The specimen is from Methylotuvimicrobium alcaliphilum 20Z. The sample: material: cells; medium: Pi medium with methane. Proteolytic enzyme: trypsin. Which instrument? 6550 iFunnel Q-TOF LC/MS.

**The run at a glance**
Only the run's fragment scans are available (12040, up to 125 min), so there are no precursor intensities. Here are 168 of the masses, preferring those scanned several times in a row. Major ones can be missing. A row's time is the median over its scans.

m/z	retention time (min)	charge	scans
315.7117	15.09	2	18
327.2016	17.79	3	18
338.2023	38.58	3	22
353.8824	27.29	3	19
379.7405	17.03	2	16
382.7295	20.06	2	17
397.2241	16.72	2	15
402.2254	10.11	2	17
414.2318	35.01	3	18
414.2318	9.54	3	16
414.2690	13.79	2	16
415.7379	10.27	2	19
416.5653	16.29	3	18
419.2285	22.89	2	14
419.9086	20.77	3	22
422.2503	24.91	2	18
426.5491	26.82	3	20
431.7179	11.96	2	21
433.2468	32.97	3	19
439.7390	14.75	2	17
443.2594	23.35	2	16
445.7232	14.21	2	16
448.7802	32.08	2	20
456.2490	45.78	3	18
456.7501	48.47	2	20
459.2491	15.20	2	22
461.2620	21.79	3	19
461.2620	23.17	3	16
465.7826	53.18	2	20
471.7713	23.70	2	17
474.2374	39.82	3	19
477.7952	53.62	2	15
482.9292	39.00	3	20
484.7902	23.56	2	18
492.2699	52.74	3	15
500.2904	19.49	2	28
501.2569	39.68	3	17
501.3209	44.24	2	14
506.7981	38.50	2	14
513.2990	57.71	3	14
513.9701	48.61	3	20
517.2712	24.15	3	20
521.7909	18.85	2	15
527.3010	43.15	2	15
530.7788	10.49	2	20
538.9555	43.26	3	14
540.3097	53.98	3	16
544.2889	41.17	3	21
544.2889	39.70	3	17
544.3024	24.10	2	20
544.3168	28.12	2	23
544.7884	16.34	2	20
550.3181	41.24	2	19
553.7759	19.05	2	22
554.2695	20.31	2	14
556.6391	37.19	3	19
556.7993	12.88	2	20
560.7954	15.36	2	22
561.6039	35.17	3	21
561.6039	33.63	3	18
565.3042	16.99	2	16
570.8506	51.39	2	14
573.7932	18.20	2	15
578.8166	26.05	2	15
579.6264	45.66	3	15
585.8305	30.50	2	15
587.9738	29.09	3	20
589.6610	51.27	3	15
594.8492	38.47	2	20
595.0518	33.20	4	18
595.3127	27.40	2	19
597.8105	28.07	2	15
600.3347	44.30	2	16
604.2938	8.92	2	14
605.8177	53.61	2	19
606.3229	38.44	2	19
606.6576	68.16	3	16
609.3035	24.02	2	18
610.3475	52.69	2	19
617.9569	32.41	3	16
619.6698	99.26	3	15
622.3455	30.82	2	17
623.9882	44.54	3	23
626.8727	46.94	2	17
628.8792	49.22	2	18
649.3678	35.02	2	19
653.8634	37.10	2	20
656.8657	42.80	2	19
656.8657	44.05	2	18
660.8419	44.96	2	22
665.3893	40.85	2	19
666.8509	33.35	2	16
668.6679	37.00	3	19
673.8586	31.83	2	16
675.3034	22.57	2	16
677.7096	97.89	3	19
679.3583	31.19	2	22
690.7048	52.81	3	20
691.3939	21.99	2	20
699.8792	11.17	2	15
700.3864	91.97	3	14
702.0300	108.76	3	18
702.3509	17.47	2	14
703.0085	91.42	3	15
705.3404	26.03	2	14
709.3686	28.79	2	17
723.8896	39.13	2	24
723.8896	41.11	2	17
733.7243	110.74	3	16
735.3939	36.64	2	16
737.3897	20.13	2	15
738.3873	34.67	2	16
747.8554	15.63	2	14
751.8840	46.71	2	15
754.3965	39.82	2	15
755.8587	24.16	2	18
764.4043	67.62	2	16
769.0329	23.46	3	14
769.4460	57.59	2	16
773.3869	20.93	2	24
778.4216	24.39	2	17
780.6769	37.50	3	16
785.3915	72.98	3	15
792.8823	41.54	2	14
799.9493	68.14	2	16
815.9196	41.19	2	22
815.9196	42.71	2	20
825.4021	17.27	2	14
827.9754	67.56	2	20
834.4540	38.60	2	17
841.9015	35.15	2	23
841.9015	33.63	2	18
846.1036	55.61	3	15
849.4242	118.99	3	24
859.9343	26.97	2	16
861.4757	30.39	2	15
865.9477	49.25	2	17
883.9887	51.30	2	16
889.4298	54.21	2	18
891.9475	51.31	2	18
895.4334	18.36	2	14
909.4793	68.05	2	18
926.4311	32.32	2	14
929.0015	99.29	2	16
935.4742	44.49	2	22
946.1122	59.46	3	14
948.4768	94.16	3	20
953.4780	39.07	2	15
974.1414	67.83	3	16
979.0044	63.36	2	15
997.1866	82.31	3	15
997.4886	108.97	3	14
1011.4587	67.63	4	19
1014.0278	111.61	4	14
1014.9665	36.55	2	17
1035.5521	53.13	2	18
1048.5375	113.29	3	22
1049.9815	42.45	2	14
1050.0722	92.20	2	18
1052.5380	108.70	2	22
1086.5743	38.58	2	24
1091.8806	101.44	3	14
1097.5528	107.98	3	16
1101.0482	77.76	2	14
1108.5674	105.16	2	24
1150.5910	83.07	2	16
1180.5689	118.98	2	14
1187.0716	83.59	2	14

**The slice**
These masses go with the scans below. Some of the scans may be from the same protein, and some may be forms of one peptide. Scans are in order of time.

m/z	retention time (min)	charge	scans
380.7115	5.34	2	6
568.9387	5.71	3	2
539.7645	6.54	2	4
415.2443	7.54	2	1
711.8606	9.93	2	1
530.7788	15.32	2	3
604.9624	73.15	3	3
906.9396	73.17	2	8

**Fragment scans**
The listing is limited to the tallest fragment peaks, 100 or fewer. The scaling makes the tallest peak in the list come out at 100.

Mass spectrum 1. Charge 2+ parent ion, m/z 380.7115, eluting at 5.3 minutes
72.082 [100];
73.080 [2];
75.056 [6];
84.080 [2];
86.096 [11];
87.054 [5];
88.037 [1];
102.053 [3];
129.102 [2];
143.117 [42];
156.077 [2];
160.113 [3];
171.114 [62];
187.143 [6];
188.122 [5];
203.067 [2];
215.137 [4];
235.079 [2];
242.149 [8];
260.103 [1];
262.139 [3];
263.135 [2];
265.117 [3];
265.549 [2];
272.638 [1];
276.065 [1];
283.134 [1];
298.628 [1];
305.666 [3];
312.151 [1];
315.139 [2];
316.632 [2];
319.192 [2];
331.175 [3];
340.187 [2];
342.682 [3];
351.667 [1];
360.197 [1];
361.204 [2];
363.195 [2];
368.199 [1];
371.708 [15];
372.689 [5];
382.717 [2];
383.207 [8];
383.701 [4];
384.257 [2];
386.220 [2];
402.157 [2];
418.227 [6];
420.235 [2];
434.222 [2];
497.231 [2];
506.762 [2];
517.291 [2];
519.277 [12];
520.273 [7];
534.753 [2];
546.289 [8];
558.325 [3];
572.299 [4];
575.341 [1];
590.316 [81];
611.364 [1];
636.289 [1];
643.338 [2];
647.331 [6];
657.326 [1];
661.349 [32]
Shortlist:
- VAATGVDK	99%
Explained peaks:
ion	m/z
y2	262.139
y3	361.204
y4	418.227
y5	519.277
y6	590.316
y7	661.349
y7 2+	331.175
b2	171.114
b3	242.149
y1-H2O	129.102
y6-H2O	572.299
y7-H2O	643.338
a2	143.117
precursor-H2O 2+	371.708
V immonium	72.082
K-NH3 immonium	84.080

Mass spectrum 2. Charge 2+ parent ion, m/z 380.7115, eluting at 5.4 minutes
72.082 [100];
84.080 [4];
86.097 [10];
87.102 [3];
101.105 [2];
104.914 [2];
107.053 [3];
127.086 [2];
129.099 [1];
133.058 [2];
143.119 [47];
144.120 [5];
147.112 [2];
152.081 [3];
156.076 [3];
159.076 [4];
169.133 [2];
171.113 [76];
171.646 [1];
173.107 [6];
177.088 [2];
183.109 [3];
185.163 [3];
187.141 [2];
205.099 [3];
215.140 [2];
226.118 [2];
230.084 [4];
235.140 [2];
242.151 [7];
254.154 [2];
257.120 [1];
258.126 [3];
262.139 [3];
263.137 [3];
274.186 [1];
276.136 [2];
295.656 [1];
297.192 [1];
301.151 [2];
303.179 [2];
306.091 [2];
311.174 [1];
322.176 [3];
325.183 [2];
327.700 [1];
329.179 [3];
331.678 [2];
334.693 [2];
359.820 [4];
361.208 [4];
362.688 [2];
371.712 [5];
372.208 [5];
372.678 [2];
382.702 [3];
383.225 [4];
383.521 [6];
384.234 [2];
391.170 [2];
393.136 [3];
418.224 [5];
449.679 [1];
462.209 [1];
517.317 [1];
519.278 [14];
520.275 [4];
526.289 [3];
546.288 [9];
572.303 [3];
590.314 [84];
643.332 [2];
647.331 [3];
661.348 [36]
The same precursor as scan 1 and at about the same time. Shared peaks include scan 1's b2, b3, y2, y3, y4, y5, y6 and y7.
Shortlist:
- VAATGVDK	99%
Explained peaks:
ion	m/z
y1	147.112
y2	262.139
y3	361.208
y4	418.224
y5	519.278
y6	590.314
y6 2+	295.656
y7	661.348
b2	171.113
b3	242.151
y6-H2O	572.303
y7-H2O	643.332
y7-H2O 2+	322.176
b4-H2O	325.183
a2	143.119
precursor-H2O 2+	371.712
int TG	159.076
int AATG	301.151
int ATGV	329.179
V immonium	72.082
K-NH3 immonium	84.080

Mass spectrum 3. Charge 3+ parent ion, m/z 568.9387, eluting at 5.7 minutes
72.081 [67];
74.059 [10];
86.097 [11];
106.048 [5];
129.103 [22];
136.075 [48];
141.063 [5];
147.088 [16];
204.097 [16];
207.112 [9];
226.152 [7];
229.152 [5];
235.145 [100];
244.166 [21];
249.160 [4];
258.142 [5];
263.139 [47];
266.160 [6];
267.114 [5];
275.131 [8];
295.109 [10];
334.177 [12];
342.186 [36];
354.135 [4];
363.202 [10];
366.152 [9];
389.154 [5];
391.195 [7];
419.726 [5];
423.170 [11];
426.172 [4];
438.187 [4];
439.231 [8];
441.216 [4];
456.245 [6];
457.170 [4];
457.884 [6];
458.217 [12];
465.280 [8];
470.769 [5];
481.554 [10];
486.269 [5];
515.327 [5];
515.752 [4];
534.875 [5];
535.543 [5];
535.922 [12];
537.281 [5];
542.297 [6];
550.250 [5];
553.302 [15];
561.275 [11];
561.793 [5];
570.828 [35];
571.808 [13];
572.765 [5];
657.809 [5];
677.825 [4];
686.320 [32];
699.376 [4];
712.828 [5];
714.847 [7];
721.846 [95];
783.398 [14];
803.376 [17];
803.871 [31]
Shortlist:
- VYAGPEHDHQAQQPK	99%
Explained peaks:
ion	m/z
y1 2+	74.059
y2	244.166
y6	699.376
y11 2+	657.809
y12 2+	686.320
y12 3+	457.884
y13 2+	721.846
y14 2+	803.376
b2	263.139
b3	334.177
b4	391.195
y1-H2O	129.103
y13-H2O 2+	712.828
a2	235.145
a4	363.202
V immonium	72.081
Y immonium	136.075
y14 2+ isotope	803.871

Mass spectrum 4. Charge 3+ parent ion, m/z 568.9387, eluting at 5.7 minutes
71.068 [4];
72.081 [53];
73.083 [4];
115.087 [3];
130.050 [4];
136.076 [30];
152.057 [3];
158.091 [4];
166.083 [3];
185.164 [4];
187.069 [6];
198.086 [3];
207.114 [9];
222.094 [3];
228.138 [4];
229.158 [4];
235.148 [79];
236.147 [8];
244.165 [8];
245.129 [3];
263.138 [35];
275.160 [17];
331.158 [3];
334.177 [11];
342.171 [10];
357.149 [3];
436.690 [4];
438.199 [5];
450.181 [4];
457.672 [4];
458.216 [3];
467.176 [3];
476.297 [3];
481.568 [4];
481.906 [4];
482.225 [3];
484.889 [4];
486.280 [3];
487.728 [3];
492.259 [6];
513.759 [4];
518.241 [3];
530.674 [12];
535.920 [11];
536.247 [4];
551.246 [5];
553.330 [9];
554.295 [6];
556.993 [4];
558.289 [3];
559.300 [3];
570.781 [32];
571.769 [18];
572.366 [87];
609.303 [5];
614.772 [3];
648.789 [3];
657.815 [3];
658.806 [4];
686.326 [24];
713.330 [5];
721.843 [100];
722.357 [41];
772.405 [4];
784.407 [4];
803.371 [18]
Same precursor as scan 3 and at about the same time. Recurring here: scan 3's b2, b3, y2, y11 2+, y12 2+, y13 2+ and y14 2+.
Shortlist:
- VYAGPEHDHQAQQPK	90%
Explained peaks:
ion	m/z
y2	244.165
y11 2+	657.815
y12 2+	686.326
y13 2+	721.843
y14 2+	803.371
y14 3+	535.920
b2	263.138
b3	334.177
y5-NH3	554.295
y9-NH3 2+	536.247
y13-NH3 2+	713.330
b2-H2O	245.129
a2	235.148
V immonium	72.081
Y immonium	136.076
V immonium isotope	73.083

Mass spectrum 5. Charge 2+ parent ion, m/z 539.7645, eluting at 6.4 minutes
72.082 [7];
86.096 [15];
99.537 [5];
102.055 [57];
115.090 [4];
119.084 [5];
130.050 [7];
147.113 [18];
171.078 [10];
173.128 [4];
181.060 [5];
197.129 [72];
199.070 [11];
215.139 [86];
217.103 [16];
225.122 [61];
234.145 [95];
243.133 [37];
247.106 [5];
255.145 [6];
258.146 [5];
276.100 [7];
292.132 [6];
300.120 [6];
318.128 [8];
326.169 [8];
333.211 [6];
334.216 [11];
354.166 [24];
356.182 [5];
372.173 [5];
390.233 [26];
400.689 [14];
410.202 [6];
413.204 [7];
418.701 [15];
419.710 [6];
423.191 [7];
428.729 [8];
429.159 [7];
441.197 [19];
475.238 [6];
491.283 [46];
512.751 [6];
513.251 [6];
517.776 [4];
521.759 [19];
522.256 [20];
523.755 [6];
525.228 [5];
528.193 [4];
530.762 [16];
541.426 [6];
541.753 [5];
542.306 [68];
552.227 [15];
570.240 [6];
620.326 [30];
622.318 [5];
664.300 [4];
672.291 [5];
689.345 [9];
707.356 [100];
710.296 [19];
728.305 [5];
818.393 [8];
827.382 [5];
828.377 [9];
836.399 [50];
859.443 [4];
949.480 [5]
Shortlist:
- ELESETGVSK	99%
Explained peaks:
ion	m/z
y1	147.113
y2	234.145
y3	333.211
y4	390.233
y5	491.283
y6	620.326
y7	707.356
y8	836.399
y8 2+	418.701
y9	949.480
y9 2+	475.238
b2	243.133
b3	372.173
y7-H2O	689.345
y8-H2O	818.393
b2-H2O	225.122
b3-H2O	354.166
b4-H2O	441.197
b5-H2O	570.240
b7-H2O	728.305
b8-H2O	827.382
a1	102.055
a2	215.139
precursor-H2O 2+	530.762
int TGV	258.146
int SET-H2O	300.120
int SET	318.128
V immonium	72.082
L/I immonium	86.096

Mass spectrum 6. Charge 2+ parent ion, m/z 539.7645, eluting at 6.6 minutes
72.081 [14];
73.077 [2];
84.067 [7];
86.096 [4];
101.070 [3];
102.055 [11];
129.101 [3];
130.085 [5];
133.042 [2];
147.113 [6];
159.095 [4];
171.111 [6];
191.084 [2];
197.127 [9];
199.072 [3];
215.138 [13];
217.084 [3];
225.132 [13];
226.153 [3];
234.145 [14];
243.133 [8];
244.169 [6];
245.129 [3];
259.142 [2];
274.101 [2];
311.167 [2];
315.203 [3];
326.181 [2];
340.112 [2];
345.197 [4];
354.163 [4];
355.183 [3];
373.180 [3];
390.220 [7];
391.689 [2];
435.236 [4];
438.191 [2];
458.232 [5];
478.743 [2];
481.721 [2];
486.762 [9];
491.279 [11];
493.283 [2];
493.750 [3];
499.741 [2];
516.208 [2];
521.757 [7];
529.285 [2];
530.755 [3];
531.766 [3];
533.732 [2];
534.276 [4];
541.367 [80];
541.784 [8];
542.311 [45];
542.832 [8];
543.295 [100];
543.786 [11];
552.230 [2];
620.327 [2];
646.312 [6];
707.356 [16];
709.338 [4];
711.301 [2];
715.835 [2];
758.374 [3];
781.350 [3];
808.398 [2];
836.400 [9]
The same precursor as scan 5 and at about the same time. Shared peaks include that scan's b2, y1, y2, y5, y6, y7 and y8.
Shortlist:
- ELESETGVSK	99%
Explained peaks:
ion	m/z
y1	147.113
y2	234.145
y5	491.279
y6	620.327
y7	707.356
y8	836.400
b2	243.133
y1-H2O	129.101
y1-NH3	130.085
y3-H2O	315.203
b3-H2O	354.163
a1	102.055
a2	215.138
precursor-H2O 2+	530.755
V immonium	72.081
L/I immonium	86.096

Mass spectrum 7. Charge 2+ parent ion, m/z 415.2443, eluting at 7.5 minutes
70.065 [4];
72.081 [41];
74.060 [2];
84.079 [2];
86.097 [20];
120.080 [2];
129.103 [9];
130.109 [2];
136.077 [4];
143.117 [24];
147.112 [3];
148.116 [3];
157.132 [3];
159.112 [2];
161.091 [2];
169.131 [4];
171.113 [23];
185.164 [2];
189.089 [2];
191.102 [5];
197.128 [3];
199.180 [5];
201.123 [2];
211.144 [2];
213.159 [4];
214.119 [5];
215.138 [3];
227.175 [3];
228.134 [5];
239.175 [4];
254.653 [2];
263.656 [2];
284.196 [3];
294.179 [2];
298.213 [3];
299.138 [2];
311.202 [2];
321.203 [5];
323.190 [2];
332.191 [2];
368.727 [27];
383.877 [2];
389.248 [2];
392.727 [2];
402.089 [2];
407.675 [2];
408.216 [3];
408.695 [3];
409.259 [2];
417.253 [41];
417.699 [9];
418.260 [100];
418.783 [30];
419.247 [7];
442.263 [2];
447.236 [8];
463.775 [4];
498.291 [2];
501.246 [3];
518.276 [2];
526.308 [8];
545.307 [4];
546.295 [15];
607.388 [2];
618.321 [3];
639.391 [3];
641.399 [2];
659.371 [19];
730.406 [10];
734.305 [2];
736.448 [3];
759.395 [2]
Shortlist:
- VALVDGQK	90%
Explained peaks:
ion	m/z
y1	147.112
y3	332.191
y6	659.371
y7	730.406
b2	171.113
b3	284.196
b5	498.291
y1-H2O	129.103
a2	143.117
V immonium	72.081
K-NH3 immonium	84.079
L/I immonium	86.097

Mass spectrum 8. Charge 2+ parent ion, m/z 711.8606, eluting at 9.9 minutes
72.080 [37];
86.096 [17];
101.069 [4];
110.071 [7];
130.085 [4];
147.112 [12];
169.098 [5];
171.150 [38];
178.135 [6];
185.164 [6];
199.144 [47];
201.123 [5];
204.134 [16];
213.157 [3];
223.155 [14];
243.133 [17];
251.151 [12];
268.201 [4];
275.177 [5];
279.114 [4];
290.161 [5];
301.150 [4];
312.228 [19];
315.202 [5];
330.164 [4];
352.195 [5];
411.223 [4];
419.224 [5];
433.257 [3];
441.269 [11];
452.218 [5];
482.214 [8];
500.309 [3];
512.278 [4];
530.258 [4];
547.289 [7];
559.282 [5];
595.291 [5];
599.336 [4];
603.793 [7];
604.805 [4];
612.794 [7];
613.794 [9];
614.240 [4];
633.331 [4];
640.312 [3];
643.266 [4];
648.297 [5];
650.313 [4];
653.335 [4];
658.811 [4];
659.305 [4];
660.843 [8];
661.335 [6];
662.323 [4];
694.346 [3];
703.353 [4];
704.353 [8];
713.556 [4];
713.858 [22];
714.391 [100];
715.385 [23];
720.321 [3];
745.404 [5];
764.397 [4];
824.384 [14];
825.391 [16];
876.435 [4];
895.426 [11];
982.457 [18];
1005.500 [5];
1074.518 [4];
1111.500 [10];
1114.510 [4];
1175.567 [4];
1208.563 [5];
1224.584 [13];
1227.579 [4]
Shortlist:
- VVLESAYNQGSAGK	99%
Explained peaks:
ion	m/z
y1	147.112
y2	204.134
y5	419.224
y8	824.384
y9	895.426
y10	982.457
y11	1111.500
y12	1224.584
y12 2+	612.794
y13 2+	662.323
b2	199.144
b3	312.228
b4	441.269
b6	599.336
y1-NH3	130.085
y6-NH3	530.258
y12-H2O 2+	603.793
a2	171.150
precursor-NH3 2+	703.353
int LE	243.133
int LES	330.164
V immonium	72.080
L/I immonium	86.096

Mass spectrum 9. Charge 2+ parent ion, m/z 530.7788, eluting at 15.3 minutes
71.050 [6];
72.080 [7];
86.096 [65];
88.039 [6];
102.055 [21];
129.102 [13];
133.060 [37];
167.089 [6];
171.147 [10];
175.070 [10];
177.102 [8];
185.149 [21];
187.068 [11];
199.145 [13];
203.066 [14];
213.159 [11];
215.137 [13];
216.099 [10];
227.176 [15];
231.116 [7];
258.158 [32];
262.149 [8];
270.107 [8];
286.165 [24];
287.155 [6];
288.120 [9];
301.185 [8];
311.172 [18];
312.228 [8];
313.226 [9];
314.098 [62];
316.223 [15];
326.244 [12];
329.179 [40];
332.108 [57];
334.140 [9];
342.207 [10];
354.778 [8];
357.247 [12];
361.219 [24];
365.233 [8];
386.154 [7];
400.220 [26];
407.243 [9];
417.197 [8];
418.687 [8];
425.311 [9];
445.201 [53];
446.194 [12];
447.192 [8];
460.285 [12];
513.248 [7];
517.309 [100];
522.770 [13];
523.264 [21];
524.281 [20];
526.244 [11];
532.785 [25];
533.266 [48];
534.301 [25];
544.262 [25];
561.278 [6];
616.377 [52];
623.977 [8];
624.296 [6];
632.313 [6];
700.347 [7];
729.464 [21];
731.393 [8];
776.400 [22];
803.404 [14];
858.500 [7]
Shortlist:
- DSELVGVVSR	90%
Explained peaks:
ion	m/z
y2	262.149
y3	361.219
y4	460.285
y5	517.309
y6	616.377
y7	729.464
y7 2+	365.233
y8	858.500
b2	203.066
b3	332.108
b4	445.201
b5	544.262
b7	700.347
b3-H2O	314.098
b5-H2O	526.244
a1	88.039
a2	175.070
a4	417.197
int VV	199.145
int LV	213.159
V immonium	72.080
L/I immonium	86.096
E immonium	102.055

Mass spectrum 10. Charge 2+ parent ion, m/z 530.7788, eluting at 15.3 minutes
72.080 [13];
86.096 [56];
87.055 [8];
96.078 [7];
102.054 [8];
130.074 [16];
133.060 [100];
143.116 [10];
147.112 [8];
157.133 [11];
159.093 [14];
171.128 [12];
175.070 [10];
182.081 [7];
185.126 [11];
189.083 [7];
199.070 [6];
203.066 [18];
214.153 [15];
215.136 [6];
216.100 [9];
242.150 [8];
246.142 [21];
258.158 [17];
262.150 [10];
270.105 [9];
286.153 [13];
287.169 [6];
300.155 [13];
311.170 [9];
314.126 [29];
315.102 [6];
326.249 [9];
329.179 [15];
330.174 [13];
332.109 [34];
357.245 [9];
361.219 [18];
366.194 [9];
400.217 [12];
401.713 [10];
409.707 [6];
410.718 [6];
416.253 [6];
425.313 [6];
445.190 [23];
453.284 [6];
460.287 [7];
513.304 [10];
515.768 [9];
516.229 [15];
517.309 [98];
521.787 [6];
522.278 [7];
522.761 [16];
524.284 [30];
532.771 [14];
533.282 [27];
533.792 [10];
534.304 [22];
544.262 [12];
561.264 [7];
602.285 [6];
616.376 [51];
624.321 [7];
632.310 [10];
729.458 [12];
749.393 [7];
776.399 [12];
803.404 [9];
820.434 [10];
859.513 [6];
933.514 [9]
The same precursor as scan 9 and at about the same time. Recurring here: that scan's b4, b5, y2, y3, y4, y5, y6 and y7.
Shortlist:
- DSELVGVVSR	90%
Explained peaks:
ion	m/z
y2	262.150
y3	361.219
y4	460.287
y5	517.309
y6	616.376
y7	729.458
b2	203.066
b3	332.109
b4	445.190
b5	544.262
a2	175.070
precursor-H2O 2+	521.787
precursor-NH3 2+	522.278
V immonium	72.080
L/I immonium	86.096
E immonium	102.054

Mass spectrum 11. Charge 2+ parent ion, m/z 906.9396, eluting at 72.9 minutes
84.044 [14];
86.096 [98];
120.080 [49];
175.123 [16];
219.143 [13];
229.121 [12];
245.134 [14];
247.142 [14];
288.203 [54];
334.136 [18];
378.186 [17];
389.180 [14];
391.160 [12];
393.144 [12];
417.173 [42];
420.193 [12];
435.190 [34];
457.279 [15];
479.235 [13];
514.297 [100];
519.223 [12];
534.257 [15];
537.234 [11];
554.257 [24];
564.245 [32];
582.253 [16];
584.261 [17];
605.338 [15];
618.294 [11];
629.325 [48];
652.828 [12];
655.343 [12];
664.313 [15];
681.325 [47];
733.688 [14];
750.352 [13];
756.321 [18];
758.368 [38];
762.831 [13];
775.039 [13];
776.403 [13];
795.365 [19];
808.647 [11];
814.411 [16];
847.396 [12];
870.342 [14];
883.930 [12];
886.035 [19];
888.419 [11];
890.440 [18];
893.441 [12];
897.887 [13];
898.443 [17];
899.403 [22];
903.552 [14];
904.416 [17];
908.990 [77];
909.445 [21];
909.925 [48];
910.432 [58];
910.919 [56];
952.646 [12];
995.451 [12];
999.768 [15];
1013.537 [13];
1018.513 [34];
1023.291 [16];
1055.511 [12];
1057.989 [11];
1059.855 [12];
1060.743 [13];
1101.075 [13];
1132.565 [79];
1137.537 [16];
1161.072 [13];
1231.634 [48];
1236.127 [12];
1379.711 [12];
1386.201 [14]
Shortlist:
- ADFTFVNIFEDPELR	99%
Explained peaks:
ion	m/z
y2	288.203
y4	514.297
y5	629.325
y6	758.368
y8	1018.513
y9	1132.565
y10	1231.634
b3	334.136
b4	435.190
b5	582.253
b6	681.325
b7	795.365
b9	1055.511
y7-NH3	888.419
b4-H2O	417.173
b5-H2O	564.245
b8-H2O	890.440
a5	554.257
precursor-NH3 2+	898.443
int FV	247.142
E-H2O immonium	84.044
L/I immonium	86.096
F immonium	120.080

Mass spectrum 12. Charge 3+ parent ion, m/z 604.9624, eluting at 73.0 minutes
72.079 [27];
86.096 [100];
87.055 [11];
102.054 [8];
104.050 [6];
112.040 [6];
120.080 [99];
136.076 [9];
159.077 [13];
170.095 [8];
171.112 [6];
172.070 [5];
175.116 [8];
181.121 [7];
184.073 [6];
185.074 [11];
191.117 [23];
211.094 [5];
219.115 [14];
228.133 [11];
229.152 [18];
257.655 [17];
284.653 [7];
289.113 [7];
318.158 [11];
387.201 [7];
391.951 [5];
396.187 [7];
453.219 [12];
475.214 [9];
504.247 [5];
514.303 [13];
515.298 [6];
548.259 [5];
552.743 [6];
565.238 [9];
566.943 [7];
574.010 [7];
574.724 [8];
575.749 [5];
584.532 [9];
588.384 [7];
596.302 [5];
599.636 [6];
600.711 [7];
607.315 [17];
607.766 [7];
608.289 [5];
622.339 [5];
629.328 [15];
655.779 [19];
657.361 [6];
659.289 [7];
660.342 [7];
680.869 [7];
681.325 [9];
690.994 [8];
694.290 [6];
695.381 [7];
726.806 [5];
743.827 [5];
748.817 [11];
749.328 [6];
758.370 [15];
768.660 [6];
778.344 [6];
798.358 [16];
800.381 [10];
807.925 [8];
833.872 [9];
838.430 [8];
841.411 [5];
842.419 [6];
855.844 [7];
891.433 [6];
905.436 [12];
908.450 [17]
The same neutral mass as scan 11, in a different charge state and at about the same time. Recurring here: scan 11's b6, y4, y5 and y6.
Shortlist:
- ADFTFVNIFEDPELR	90%
Explained peaks:
ion	m/z
y1	175.116
y4	514.303
y4 2+	257.655
y5	629.328
y6	758.370
y7	905.436
y7 2+	453.219
b6	681.325
b8	908.450
y10-H2O 2+	607.315
b7-NH3	778.344
b8-NH3	891.433
a2	159.077
int NI	228.133
int NIFE	504.247
V immonium	72.079
L/I immonium	86.096
N immonium	87.055
E immonium	102.054
F immonium	120.080

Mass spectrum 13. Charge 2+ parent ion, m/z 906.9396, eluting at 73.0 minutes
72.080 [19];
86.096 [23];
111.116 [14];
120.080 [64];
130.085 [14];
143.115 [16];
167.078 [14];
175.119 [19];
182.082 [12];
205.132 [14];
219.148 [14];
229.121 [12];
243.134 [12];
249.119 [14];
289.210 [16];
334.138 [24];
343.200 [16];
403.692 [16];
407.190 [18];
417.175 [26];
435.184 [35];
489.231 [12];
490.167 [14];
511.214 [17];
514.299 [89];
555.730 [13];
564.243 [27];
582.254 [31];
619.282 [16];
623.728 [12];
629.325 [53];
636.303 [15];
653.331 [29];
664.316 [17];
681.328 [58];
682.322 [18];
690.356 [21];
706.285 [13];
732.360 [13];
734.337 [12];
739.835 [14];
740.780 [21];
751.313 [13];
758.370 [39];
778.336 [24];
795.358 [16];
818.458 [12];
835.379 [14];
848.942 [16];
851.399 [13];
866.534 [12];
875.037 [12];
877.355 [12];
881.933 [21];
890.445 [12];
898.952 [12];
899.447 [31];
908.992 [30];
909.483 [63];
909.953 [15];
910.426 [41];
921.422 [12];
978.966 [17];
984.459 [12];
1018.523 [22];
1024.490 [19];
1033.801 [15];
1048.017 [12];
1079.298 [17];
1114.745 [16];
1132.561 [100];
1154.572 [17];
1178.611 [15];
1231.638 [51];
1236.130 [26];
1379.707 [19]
Same precursor as scan 11 and at about the same time. The peaks in common include that scan's b6, b7, y4, y5, y6, y8, y9 and y10.
Shortlist:
- ADFTFVNIFEDPELR	99%
Explained peaks:
ion	m/z
y1	175.119
y4	514.299
y5	629.325
y6	758.370
y8	1018.523
y9	1132.561
y10	1231.638
b3	334.138
b4	435.184
b5	582.254
b6	681.328
b7	795.358
b4-H2O	417.175
b5-H2O	564.243
b7-NH3	778.336
b8-H2O	890.445
a4	407.190
a6	653.331
int EL	243.134
V immonium	72.080
L/I immonium	86.096
F immonium	120.080

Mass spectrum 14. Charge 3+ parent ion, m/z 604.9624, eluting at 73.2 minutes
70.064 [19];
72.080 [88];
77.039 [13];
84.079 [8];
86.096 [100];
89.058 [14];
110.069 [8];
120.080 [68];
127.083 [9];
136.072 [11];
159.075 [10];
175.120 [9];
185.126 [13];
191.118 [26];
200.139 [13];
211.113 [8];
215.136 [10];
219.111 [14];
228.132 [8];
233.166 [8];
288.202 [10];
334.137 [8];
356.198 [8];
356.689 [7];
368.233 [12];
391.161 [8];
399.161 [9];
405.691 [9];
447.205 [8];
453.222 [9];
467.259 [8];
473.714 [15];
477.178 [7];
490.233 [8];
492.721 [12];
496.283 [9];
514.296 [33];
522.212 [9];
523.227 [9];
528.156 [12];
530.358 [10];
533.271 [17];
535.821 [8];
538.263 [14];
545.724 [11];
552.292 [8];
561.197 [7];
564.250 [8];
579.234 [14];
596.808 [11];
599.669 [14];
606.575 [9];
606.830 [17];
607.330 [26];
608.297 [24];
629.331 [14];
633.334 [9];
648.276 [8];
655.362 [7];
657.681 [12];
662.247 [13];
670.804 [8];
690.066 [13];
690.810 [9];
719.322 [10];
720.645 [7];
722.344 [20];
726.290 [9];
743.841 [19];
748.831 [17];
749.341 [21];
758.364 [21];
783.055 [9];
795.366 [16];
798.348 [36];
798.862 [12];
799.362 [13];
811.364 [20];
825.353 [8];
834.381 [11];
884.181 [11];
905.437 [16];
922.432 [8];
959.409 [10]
Same precursor as scan 12 and at about the same time. Shared peaks include that scan's y1, y4, y5, y6, y7 and y7 2+.
Shortlist:
- ADFTFVNIFEDPELR	99%
Explained peaks:
ion	m/z
y1	175.120
y2	288.202
y4	514.296
y5	629.331
y6	758.364
y7	905.437
y7 2+	453.222
b3	334.137
b7	795.366
y4-H2O	496.283
b5-H2O	564.250
a2	159.075
P immonium	70.064
V immonium	72.080
L/I immonium	86.096
F immonium	120.080

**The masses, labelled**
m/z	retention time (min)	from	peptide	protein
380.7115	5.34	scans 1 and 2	VAATGVDK	Transmembrane protein (G4T0K2)
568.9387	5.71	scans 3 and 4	VYAGPEHDHQAQQPK	rplM
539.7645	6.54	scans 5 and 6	ELESETGVSK	Transmembrane protein (G4T0K2)
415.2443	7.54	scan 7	VALVDGQK	rne
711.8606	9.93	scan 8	VVLESAYNQGSAGK	Signal transduction protein with CBS domains (G4STF5)
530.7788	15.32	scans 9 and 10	DSELVGVVSR	Signal transduction protein with CBS domains (G4STF5)
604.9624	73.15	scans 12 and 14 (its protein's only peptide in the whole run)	ADFTFVNIFEDPELR	grxD (rests on one peptide)
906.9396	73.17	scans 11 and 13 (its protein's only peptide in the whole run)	ADFTFVNIFEDPELR	grxD (rests on one peptide)

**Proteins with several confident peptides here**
- Scans 1, 2, 5 and 6: 2 peptides of Transmembrane protein (MEALZ_3950, G4T0K2). These scans cover residues 195-202 and 208-217 of its 223 residues.
- Scans 8, 9 and 10: 2 peptides of Signal transduction protein with CBS domains (MEALZ_2225, G4STF5). These scans cover residues 61-74 and 112-121 of its 131 residues.